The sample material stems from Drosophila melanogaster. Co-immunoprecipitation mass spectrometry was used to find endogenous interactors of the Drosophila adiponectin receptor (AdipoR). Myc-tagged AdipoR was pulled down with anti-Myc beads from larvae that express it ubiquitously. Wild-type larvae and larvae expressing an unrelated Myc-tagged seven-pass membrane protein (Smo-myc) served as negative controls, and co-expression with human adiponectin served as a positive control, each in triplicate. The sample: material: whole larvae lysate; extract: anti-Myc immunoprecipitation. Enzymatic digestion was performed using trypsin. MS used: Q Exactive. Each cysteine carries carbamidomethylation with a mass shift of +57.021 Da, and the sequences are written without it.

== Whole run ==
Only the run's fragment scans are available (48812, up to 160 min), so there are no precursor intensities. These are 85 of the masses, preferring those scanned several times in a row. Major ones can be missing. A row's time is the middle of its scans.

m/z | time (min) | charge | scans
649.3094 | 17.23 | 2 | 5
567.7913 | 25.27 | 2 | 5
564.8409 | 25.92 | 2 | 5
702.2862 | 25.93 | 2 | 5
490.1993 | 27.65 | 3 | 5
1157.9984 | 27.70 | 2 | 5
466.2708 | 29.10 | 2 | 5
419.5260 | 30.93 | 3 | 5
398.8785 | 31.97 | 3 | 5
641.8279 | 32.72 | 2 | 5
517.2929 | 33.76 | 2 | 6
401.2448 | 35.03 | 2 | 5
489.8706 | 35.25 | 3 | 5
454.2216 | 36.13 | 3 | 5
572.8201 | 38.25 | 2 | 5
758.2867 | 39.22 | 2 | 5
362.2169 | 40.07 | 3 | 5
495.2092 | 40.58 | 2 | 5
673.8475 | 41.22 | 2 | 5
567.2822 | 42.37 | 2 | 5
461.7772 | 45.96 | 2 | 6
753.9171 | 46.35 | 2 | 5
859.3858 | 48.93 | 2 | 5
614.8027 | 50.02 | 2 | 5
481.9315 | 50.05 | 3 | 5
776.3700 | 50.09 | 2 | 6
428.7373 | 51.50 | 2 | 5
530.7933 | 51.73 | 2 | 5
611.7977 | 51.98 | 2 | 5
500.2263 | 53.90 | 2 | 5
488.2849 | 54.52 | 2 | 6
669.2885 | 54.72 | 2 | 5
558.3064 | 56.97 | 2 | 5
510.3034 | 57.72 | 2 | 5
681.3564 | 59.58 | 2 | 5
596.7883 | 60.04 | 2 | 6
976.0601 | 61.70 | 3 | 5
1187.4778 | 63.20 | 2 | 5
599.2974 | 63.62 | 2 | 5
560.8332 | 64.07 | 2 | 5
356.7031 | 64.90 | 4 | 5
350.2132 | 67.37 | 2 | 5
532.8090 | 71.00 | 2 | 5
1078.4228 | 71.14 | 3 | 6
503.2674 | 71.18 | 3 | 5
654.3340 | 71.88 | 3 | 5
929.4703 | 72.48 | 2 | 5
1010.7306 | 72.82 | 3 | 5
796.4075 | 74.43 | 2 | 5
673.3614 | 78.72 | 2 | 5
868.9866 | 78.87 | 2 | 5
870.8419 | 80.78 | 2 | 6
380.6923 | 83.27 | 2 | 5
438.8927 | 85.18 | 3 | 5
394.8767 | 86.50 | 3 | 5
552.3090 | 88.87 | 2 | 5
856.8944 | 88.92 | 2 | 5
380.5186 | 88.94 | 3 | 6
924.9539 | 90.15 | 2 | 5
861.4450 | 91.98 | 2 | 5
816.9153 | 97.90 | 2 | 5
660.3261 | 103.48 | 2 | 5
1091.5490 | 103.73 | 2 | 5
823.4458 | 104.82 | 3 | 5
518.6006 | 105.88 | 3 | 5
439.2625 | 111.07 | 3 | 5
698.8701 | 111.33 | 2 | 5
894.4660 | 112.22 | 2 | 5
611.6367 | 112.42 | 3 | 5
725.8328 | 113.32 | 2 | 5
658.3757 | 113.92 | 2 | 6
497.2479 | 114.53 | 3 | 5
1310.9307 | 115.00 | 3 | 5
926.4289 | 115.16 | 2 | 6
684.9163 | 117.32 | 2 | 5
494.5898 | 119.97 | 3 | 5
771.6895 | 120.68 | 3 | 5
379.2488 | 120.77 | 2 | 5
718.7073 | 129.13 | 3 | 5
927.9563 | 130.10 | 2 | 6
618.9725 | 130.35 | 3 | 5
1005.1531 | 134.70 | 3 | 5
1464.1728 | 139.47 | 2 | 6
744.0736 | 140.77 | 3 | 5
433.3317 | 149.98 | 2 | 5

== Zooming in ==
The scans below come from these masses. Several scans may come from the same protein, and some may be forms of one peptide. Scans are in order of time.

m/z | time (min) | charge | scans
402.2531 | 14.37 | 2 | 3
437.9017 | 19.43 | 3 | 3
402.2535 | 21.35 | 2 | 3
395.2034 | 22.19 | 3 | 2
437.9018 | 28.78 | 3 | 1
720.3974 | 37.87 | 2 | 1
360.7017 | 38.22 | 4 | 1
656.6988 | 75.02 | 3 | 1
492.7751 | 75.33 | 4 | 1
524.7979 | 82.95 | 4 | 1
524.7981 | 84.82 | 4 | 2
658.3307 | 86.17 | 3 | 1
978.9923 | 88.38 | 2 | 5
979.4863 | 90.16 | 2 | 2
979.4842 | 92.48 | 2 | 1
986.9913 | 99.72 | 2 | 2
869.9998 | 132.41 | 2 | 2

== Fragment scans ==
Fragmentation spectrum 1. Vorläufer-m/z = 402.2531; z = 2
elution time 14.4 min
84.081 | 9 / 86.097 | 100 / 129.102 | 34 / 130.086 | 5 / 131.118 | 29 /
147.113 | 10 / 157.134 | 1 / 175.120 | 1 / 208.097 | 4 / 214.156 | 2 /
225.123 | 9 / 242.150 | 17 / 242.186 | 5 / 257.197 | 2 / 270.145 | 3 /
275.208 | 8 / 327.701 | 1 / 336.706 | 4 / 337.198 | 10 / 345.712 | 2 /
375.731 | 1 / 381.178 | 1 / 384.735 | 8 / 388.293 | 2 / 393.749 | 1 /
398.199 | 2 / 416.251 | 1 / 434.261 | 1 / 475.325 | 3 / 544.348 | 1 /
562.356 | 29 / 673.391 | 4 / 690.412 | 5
Rank 1: LQSSLKK
Probability: 99%
Ion assignments: {"84.081": "imm(K-NH3)", "86.097": "imm(L/I)", "129.102": "y(1)-H2O", "130.086": "y(1)-NH3", "147.113": "y(1)", "214.156": "a(2)", "225.123": "b(2)-NH3", "242.150": "b(2)", "242.186": "int. LK", "257.197": "y(2)-H2O", "275.208": "y(2)", "336.706": "y(6)-H2O(2+)", "337.198": "y(6)-NH3(2+)", "345.712": "y(6)(2+)", "388.293": "y(3)", "416.251": "int. SSLK", "475.325": "y(4)", "544.348": "y(5)-H2O", "562.356": "y(5)", "673.391": "y(6)-NH3", "690.412": "y(6)"}

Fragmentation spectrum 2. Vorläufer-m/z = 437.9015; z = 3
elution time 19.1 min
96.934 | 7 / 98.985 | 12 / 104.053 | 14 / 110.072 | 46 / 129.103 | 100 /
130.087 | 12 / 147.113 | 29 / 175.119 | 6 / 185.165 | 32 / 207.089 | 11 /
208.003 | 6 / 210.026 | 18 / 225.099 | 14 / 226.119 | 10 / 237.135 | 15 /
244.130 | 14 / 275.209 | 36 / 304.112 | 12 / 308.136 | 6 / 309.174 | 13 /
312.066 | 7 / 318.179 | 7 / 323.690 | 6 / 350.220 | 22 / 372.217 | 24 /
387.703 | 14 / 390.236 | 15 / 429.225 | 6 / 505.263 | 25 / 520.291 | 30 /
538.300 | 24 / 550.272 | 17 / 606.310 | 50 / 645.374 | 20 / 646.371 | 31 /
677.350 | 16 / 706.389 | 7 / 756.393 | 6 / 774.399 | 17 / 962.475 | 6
Rank 1: IVHSTPATDDKK
Probability: 99%
Ion assignments: {"110.072": "imm(H)", "129.103": "y(1)-H2O", "130.087": "y(1)-NH3", "147.113": "y(1)", "185.165": "a(2)", "207.089": "int. HS-H2O", "225.099": "int. HS", "237.135": "int. VH", "244.130": "y(4)-H2O(2+)", "275.209": "y(2)", "309.174": "b(6)-H2O(2+)", "318.179": "b(6)(2+)", "350.220": "b(3)", "387.703": "y(7)(2+)", "390.236": "y(3)", "429.225": "y(8)-H2O(2+)", "505.263": "y(4)", "520.291": "b(5)-H2O", "538.300": "b(5)", "550.272": "y(10)(2+)", "606.310": "y(5)", "677.350": "y(6)", "706.389": "b(7)", "756.393": "y(7)-H2O", "774.399": "y(7)", "962.475": "y(9)"}

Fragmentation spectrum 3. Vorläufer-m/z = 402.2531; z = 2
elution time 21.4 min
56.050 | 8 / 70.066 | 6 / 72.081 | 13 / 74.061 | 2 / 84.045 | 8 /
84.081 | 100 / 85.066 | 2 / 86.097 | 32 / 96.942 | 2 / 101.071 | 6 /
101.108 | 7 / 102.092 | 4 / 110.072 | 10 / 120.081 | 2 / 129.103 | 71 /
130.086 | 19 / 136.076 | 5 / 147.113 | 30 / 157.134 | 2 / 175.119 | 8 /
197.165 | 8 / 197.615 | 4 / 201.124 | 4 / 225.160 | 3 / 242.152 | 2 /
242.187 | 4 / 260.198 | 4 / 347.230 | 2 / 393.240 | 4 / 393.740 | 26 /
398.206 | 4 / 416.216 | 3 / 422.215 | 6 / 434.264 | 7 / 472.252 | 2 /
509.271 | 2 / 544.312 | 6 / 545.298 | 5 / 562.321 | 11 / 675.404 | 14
Rank 1: KLQSSLK
Probability: 99%
Ion assignments: {"84.045": "imm(Q-NH3)", "84.081": "imm(K-NH3)", "86.097": "imm(L/I)", "101.071": "imm(Q)", "101.108": "a(1)", "129.103": "y(1)-H2O", "130.086": "y(1)-NH3", "147.113": "y(1)", "225.160": "b(2)-NH3", "242.187": "b(2)", "260.198": "y(2)", "347.230": "y(3)", "393.740": "precursor-NH3(2+)", "416.216": "int. LQSS", "434.264": "y(4)", "544.312": "b(5)", "545.298": "y(5)-NH3", "562.321": "y(5)", "675.404": "y(6)"}

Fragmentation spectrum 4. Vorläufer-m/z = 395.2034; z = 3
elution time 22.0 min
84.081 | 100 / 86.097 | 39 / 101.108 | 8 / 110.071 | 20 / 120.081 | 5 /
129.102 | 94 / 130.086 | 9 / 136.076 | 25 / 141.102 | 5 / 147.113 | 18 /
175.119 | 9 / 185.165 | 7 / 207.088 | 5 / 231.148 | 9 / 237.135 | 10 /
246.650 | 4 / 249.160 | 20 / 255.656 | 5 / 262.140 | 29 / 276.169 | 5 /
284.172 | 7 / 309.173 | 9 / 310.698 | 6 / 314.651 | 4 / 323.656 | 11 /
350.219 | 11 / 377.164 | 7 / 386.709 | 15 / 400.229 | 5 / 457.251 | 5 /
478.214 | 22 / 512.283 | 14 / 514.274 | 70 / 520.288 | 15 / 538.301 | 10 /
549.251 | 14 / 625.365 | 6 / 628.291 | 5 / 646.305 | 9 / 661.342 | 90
Compared with scan 2, the neutral mass is about 128.09 Da lighter. Recurring here: scan 2's b(3), b(5) and y(1). Moved by the same mass: that scan's y(3) to 262.140 (y(2) here), y(4) to 377.164 (y(3) here), y(5) to 478.214 (y(4) here), y(6) to 549.251 (y(5) here), y(7) to 646.305 (y(6) here).
Rank 1: IVHSTPATDDK
Probability: 99%
Ion assignments: {"84.081": "imm(K-NH3)", "86.097": "imm(L/I)", "101.108": "imm(K)", "110.071": "imm(H)", "129.102": "y(1)-H2O", "130.086": "y(1)-NH3", "147.113": "y(1)", "185.165": "a(2)", "262.140": "y(2)", "309.173": "b(6)-H2O(2+)", "314.651": "y(6)-H2O(2+)", "323.656": "y(6)(2+)", "350.219": "b(3)", "377.164": "y(3)", "478.214": "y(4)", "520.288": "b(5)-H2O", "538.301": "b(5)", "549.251": "y(5)", "628.291": "y(6)-H2O", "646.305": "y(6)"}
Another precursor seems to contribute: KFGGPGAR/2 at m/z 395.22, with y(1) 175.119, b(2) 276.169, y(4) 400.229, y(5) 457.251, y(6) 514.274, y(7) 661.342

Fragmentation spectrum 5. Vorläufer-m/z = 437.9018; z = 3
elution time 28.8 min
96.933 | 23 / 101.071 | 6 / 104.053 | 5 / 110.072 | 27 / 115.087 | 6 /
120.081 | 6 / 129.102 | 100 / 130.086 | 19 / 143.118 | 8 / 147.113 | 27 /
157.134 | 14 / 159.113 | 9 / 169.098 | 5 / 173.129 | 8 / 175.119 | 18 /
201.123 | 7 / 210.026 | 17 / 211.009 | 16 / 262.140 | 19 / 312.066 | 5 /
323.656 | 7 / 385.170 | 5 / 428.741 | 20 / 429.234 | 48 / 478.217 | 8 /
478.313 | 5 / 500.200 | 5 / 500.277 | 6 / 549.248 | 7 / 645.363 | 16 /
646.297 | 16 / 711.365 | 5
Against scan 4, the neutral mass is about 128.10 Da heavier. Recurring here: that scan's y(1), y(2), y(4), y(5) and y(6)(2+). Moved by the same mass: that scan's b(3) to 478.313 (b(4) here).
Rank 1: KIVHSTPATDDK
Probability: 99%
Ion assignments: {"110.072": "imm(H)", "129.102": "y(1)-H2O", "130.086": "y(1)-NH3", "147.113": "y(1)", "262.140": "y(2)", "323.656": "y(6)(2+)", "385.170": "int. PATD", "478.217": "y(4)", "478.313": "b(4)", "500.200": "int. PATDD", "549.248": "y(5)"}

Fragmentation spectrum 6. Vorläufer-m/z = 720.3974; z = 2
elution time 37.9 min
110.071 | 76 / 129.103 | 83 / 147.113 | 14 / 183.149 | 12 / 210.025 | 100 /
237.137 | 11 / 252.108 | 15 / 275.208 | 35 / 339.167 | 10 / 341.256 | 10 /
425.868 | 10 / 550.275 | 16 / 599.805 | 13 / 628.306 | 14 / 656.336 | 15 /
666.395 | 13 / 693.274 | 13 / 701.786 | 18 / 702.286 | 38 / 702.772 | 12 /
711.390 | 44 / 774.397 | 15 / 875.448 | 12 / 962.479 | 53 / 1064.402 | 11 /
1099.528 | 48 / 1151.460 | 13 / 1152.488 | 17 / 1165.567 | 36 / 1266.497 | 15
Against scan 2, the neutral mass is about 128.10 Da heavier. The peaks in common include that scan's y(1), y(2), y(7), y(9) and y(10)(2+). Shifted by that mass: scan 2's b(5) to 666.395 (b(6) here).
Rank 1: KIVHSTPATDDKK
Probability: 99%
Ion assignments: {"110.071": "imm(H)", "129.103": "y(1)-H2O", "147.113": "y(1)", "275.208": "y(2)", "341.256": "b(3)", "550.275": "y(10)(2+)", "599.805": "y(11)(2+)", "656.336": "y(12)(2+)", "666.395": "b(6)", "711.390": "precursor-H2O(2+)", "774.397": "y(7)", "875.448": "y(8)", "962.479": "y(9)", "1099.528": "y(10)", "1165.567": "b(11)"}

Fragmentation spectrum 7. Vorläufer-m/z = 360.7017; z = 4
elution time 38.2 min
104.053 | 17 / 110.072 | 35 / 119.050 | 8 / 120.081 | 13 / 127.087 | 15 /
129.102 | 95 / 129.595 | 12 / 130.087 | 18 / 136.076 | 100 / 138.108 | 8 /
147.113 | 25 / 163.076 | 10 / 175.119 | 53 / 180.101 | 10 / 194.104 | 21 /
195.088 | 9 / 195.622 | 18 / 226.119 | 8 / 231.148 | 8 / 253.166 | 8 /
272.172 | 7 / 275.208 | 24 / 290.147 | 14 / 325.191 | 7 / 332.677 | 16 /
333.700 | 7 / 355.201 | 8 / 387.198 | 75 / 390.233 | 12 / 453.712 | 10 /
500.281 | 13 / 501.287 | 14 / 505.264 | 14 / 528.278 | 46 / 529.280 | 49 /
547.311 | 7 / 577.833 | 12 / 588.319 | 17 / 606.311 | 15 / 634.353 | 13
Compared with scan 5, this peptide measures about 128.09 Da heavier. The peaks in common include scan 5's y(1). Shifted by that mass: that scan's y(2) to 390.233 (y(3) here), y(4) to 606.311 (y(5) here).
Rank 1: KIVHSTPATDDKK
Probability: 99%
Ion assignments: {"110.072": "imm(H)", "129.102": "y(1)-H2O", "129.595": "y(2)-NH3(2+)", "130.087": "y(1)-NH3", "138.108": "y(2)(2+)", "147.113": "y(1)", "195.622": "y(3)(2+)", "231.148": "b(4)-NH3(2+)", "275.208": "y(2)", "325.191": "b(6)-NH3(2+)", "333.700": "b(6)(2+)", "390.233": "y(3)", "505.264": "y(4)", "606.311": "y(5)"}

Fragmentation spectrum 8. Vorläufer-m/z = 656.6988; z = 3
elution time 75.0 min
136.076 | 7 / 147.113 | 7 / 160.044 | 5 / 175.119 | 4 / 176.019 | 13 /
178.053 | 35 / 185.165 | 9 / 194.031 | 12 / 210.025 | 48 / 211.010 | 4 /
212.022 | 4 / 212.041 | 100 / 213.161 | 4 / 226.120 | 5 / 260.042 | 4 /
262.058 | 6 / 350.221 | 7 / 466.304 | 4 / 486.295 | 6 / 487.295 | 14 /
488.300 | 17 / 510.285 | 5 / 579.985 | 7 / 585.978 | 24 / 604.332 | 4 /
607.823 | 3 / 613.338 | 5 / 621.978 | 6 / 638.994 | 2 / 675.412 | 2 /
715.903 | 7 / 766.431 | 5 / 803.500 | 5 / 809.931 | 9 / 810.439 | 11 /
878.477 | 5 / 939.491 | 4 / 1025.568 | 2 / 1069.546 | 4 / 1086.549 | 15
Relative to scan 2, the neutral mass is about 656.39 Da heavier. The peaks in common include scan 2's b(3) and y(1). Moved by the same mass, divided by the ion's charge: scan 2's y(7)(2+) to 715.903 (y(13)(2+) here), y(10)(2+) to 878.477 (y(16)(2+) here).
Rank 1: IVHSTPATDDKKLQSSLK
Probability: 90%
Ion assignments: {"147.113": "y(1)", "185.165": "a(2)", "213.161": "b(2)", "350.221": "b(3)", "466.304": "y(8)(2+)", "675.412": "y(6)", "715.903": "y(13)(2+)", "766.431": "y(14)(2+)", "803.500": "y(7)", "809.931": "y(15)(2+)", "810.439": "y(15)(2+)+i", "878.477": "y(16)(2+)"}

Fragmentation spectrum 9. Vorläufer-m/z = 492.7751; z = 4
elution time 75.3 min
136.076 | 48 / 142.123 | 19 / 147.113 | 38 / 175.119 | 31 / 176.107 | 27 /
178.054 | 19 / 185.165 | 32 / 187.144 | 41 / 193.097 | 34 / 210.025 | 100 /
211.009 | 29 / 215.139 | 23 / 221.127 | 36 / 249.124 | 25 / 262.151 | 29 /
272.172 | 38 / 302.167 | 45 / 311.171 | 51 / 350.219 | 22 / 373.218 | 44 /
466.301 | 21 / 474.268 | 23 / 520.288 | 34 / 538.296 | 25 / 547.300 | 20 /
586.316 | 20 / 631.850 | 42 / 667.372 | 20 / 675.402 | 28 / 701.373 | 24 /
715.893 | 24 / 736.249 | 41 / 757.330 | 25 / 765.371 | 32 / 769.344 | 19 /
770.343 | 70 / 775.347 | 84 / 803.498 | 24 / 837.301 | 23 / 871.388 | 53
The same neutral mass as scan 8, at another charge and at about the same time. The peaks in common include scan 8's b(3), y(1), y(6), y(7), y(8)(2+) and y(13)(2+).
Rank 1: IVHSTPATDDKKLQSSLK
Probability: 90%
Ion assignments: {"147.113": "y(1)", "185.165": "a(2)", "350.219": "b(3)", "466.301": "y(8)(2+)", "520.288": "b(5)-H2O", "538.296": "b(5)", "631.850": "y(11)(2+)", "667.372": "y(12)(2+)", "675.402": "y(6)", "715.893": "y(13)(2+)", "803.498": "y(7)"}

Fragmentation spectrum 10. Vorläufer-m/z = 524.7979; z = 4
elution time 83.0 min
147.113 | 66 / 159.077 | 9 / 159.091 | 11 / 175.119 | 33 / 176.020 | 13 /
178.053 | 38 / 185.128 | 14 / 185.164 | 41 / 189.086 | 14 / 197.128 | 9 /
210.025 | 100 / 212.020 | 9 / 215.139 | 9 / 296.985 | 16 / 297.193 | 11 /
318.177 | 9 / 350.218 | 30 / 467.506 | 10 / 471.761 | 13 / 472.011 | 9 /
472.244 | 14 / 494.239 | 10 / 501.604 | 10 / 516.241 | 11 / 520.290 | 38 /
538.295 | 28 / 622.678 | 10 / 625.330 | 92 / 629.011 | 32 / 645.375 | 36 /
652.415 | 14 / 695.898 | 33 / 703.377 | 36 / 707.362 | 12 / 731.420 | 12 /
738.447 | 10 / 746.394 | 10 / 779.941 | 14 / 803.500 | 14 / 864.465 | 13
Compared with scan 8, this peptide measures about 128.09 Da heavier. Recurring here: scan 8's b(3) and y(1). Shifted by that mass, divided by the ion's charge: that scan's y(6) to 803.500 (y(7) here), y(13)(2+) to 779.941 (y(14)(2+) here).
Rank 1: IVHSTPATDDKKLQSSLKK
Probability: 90%
Ion assignments: {"147.113": "y(1)", "185.164": "a(2)", "318.177": "b(6)(2+)", "350.218": "b(3)", "471.761": "y(17)(4+)", "472.011": "y(17)(4+)+i", "520.290": "y(14)(3+)", "538.295": "b(5)", "645.375": "y(11)(2+)", "695.898": "y(12)(2+)", "731.420": "y(13)(2+)", "779.941": "y(14)(2+)", "803.500": "y(7)"}

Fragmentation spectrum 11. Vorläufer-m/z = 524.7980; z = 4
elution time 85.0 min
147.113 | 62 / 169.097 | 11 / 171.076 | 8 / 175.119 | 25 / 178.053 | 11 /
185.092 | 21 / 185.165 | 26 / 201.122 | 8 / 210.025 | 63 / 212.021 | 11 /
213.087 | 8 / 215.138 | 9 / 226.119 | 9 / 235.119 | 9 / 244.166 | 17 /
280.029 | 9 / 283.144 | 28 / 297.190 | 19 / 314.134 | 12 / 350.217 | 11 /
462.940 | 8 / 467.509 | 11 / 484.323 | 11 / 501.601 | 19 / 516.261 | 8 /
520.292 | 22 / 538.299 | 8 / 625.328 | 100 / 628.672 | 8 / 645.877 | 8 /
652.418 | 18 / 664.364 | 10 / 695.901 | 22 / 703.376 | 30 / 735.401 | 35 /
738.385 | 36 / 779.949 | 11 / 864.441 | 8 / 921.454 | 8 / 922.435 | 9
Same precursor as scan 10, but 2 min later. The peaks in common include scan 10's b(3), b(5), y(1), y(12)(2+), y(14)(2+) and y(14)(3+).
Rank 1: IVHSTPATDDKKLQSSLKK
Probability: 90%
Ion assignments: {"147.113": "y(1)", "185.165": "a(2)", "350.217": "b(3)", "520.292": "y(14)(3+)", "538.299": "b(5)", "628.672": "y(17)(3+)", "695.901": "y(12)(2+)", "779.949": "y(14)(2+)"}

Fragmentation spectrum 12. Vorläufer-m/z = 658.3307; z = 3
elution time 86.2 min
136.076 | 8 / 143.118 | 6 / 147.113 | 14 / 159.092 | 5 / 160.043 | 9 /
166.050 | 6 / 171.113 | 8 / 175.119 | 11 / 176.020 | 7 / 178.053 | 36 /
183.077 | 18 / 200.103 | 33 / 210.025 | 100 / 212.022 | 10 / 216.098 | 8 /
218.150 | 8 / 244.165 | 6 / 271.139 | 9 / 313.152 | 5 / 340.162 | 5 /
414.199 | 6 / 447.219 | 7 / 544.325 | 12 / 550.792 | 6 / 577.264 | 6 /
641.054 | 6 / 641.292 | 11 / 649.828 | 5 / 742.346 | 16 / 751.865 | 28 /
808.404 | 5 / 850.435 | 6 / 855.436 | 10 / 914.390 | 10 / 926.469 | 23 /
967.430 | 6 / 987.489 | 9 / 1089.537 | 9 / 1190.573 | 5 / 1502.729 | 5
Rank 1: not identified

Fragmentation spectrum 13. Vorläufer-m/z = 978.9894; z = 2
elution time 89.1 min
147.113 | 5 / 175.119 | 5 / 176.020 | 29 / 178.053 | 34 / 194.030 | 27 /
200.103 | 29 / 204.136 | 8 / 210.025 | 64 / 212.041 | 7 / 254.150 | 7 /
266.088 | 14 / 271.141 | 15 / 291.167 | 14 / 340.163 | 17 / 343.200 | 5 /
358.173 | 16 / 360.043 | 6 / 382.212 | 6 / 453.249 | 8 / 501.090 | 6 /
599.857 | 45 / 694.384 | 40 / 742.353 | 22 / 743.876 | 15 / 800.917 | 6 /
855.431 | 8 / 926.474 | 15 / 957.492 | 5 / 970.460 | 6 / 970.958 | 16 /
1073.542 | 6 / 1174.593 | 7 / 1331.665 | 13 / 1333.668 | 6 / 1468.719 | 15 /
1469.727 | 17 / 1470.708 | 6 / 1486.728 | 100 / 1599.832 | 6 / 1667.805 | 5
Rank 1: AQASLPTNTFAITGHGENK
Probability: 99%
Ion assignments: {"147.113": "y(1)", "200.103": "b(2)", "271.141": "b(3)", "340.163": "b(4)-H2O", "343.200": "int. AITG", "358.173": "b(4)", "453.249": "b(5)-H2O", "742.353": "y(7)", "743.876": "y(14)(2+)", "855.431": "y(8)", "926.474": "y(9)", "1073.542": "y(10)", "1174.593": "y(11)", "1468.719": "y(14)-H2O", "1469.727": "y(14)-NH3", "1486.728": "y(14)", "1599.832": "y(15)"}

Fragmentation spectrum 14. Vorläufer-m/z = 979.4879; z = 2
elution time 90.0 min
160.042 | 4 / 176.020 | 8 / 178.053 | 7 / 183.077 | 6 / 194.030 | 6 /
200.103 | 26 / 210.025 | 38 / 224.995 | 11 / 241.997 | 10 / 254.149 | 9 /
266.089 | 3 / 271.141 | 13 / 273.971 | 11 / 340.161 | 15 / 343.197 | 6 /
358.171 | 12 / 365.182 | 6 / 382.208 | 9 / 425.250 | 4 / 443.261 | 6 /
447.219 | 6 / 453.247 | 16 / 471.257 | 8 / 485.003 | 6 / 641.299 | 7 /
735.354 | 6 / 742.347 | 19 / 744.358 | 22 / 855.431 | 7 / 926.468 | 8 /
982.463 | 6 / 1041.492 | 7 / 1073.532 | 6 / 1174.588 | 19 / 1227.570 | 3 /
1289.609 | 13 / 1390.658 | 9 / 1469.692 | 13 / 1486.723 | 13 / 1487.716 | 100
Compared with scan 13, the neutral mass is about 1.00 Da heavier. The peaks in common include that scan's b(2), b(3), b(4), y(7), y(8), y(9), y(10) and y(11). Shifted by that mass, divided by the ion's charge: that scan's y(14) to 1487.716, y(14)(2+) to 744.358.
Rank 1: AQASLPTN(+0.98)TFAITGHGENK
Probability: 99%
Ion assignments: {"183.077": "b(2)-NH3", "200.103": "b(2)", "271.141": "b(3)", "340.161": "b(4)-H2O", "343.197": "int. AITG", "358.171": "b(4)", "443.261": "a(5)", "447.219": "y(4)", "453.247": "b(5)-H2O", "471.257": "b(5)", "641.299": "y(6)", "735.354": "y(14)-H2O(2+)", "742.347": "y(7)", "744.358": "y(14)(2+)", "855.431": "y(8)", "926.468": "y(9)", "1073.532": "y(10)", "1174.588": "y(11)", "1289.609": "y(12)", "1390.658": "y(13)", "1469.692": "y(14)-H2O", "1487.716": "y(14)"}

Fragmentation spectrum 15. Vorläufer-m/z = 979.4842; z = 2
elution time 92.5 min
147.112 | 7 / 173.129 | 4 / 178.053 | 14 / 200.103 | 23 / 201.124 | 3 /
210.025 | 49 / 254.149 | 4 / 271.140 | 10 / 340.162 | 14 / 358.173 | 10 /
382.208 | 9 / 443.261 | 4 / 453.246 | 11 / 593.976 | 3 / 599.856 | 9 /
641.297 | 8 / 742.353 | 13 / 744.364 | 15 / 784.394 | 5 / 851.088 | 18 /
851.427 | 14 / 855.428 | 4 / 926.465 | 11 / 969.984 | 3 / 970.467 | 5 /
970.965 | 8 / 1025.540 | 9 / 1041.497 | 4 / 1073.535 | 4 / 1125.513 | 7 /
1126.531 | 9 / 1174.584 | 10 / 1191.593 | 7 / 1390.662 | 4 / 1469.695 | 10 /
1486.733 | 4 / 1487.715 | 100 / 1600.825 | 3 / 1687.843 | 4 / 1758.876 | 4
The same precursor as scan 14, but 3 min later. The peaks in common include scan 14's y(7), y(8), y(9), y(10), y(11), y(13), y(14) and y(14)(2+).
Rank 1: AQASLPTN(+0.98)TFAITGHGENK
Probability: 98%
Ion assignments: {"147.112": "y(1)", "173.129": "int. SL-CO", "200.103": "b(2)", "201.124": "int. SL", "271.140": "b(3)", "340.162": "b(4)-H2O", "358.173": "b(4)", "453.246": "b(5)-H2O", "641.297": "y(6)", "742.353": "y(7)", "744.364": "y(14)(2+)", "784.394": "b(8)", "855.428": "y(8)", "926.465": "y(9)", "970.467": "precursor-H2O(2+)", "970.965": "precursor-NH3(2+)", "1073.535": "y(10)", "1174.584": "y(11)", "1390.662": "y(13)", "1469.695": "y(14)-H2O", "1487.715": "y(14)", "1600.825": "y(15)", "1687.843": "y(16)", "1758.876": "y(17)"}

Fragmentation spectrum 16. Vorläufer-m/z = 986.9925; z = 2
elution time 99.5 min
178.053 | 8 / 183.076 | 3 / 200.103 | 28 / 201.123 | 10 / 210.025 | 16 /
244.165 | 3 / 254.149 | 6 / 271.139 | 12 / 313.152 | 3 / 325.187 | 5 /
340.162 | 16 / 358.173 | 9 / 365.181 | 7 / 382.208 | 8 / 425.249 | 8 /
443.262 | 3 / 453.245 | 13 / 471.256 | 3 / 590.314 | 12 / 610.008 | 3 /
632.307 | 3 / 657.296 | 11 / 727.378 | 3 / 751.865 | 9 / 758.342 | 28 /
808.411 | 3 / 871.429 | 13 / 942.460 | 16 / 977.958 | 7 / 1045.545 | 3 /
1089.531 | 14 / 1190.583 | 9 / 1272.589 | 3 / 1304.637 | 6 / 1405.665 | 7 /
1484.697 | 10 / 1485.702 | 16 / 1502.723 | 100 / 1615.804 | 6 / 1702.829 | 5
Compared with scan 13, the neutral mass is about 16.01 Da heavier. Recurring here: scan 13's b(2), b(3) and b(4). Shifted by that mass: that scan's y(7) to 758.342, y(8) to 871.429, y(9) to 942.460, y(10) to 1089.531, y(11) to 1190.583.
Rank 1: AQASLPTNTFAITGH(+15.99)GENK
Probability: 65%
Ion assignments: {"183.076": "b(2)-NH3", "200.103": "b(2)", "201.123": "int. SL", "271.139": "b(3)", "313.152": "int. PTN", "340.162": "b(4)-H2O", "358.173": "b(4)", "443.262": "a(5)", "453.245": "b(5)-H2O", "471.256": "b(5)", "632.307": "int. PTNTFA", "657.296": "y(6)", "751.865": "y(14)(2+)", "758.342": "y(7)", "808.411": "y(15)(2+)", "871.429": "y(8)", "942.460": "y(9)", "1089.531": "y(10)", "1190.583": "y(11)", "1405.665": "y(13)", "1484.697": "y(14)-H2O", "1485.702": "y(14)-NH3", "1502.723": "y(14)", "1615.804": "y(15)", "1702.829": "y(16)"}

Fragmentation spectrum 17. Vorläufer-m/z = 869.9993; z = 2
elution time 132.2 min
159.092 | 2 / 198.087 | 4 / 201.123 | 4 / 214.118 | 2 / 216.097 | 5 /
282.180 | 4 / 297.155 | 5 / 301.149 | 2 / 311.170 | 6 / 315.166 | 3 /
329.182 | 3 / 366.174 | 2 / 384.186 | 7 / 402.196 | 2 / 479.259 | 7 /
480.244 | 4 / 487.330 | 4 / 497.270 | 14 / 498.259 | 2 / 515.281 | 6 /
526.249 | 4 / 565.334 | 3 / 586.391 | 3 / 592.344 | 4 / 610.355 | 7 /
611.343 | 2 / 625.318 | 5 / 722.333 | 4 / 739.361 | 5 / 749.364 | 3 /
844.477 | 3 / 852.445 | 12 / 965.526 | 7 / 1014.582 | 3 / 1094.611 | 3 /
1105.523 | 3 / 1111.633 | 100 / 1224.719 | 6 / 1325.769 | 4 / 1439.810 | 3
Rank 1: LSVNTIPGIEEVNIIK
Probability: 99%
Ion assignments: {"198.087": "int. NT-H2O", "201.123": "b(2)", "214.118": "int. VN", "216.097": "int. NT", "282.180": "b(3)-H2O", "297.155": "int. VNT-H2O", "301.149": "int. SVN", "311.170": "int. NTI-H2O", "315.166": "int. VNT", "329.182": "int. NTI", "402.196": "int. SVNT", "497.270": "b(5)-H2O", "498.259": "b(5)-NH3", "515.281": "b(5)", "526.249": "int. PGIEE", "586.391": "y(5)", "610.355": "b(6)-H2O", "611.343": "b(6)-NH3", "625.318": "int. PGIEEV", "844.477": "y(7)", "1014.582": "y(9)", "1094.611": "y(10)-NH3", "1111.633": "y(10)", "1224.719": "y(11)", "1325.769": "y(12)", "1439.810": "y(13)"}

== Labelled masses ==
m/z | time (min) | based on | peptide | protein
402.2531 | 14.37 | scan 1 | LQSSLKK | bic
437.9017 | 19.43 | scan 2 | IVHSTPATDDKK | bic
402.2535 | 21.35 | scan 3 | KLQSSLK | bic
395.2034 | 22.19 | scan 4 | IVHSTPATDDK | bic
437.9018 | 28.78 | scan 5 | KIVHSTPATDDK | bic
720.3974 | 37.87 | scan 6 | KIVHSTPATDDKK | bic
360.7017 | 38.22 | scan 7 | KIVHSTPATDDKK | bic
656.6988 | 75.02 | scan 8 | IVHSTPATDDKKLQSSLK | bic
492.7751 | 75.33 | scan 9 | IVHSTPATDDKKLQSSLK | bic
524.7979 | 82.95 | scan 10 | IVHSTPATDDKKLQSSLKK | bic
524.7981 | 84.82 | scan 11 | IVHSTPATDDKKLQSSLKK | bic
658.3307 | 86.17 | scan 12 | no label | -
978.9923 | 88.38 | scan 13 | AQASLPTNTFAITGHGENK | bic
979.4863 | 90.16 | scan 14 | AQASLPTN(+0.98)TFAITGHGENK | bic
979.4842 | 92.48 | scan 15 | AQASLPTN(+0.98)TFAITGHGENK | bic
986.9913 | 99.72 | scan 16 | AQASLPTNTFAITGH(+15.99)GENK (uncertain) | bic, if the peptide is right
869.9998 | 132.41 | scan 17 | LSVNTIPGIEEVNIIK | bic

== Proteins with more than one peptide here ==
- Scans 1, 2, 3, 4, 5, 6, 7, 8, 9, 10, 11, 13, 14, 15 and 17: 10 peptides of Transcription factor BTF3 (bic, Q7KM15). These scans cover residues 26-61 and 74-92 of its 169 residues. Scan 16 may belong here too.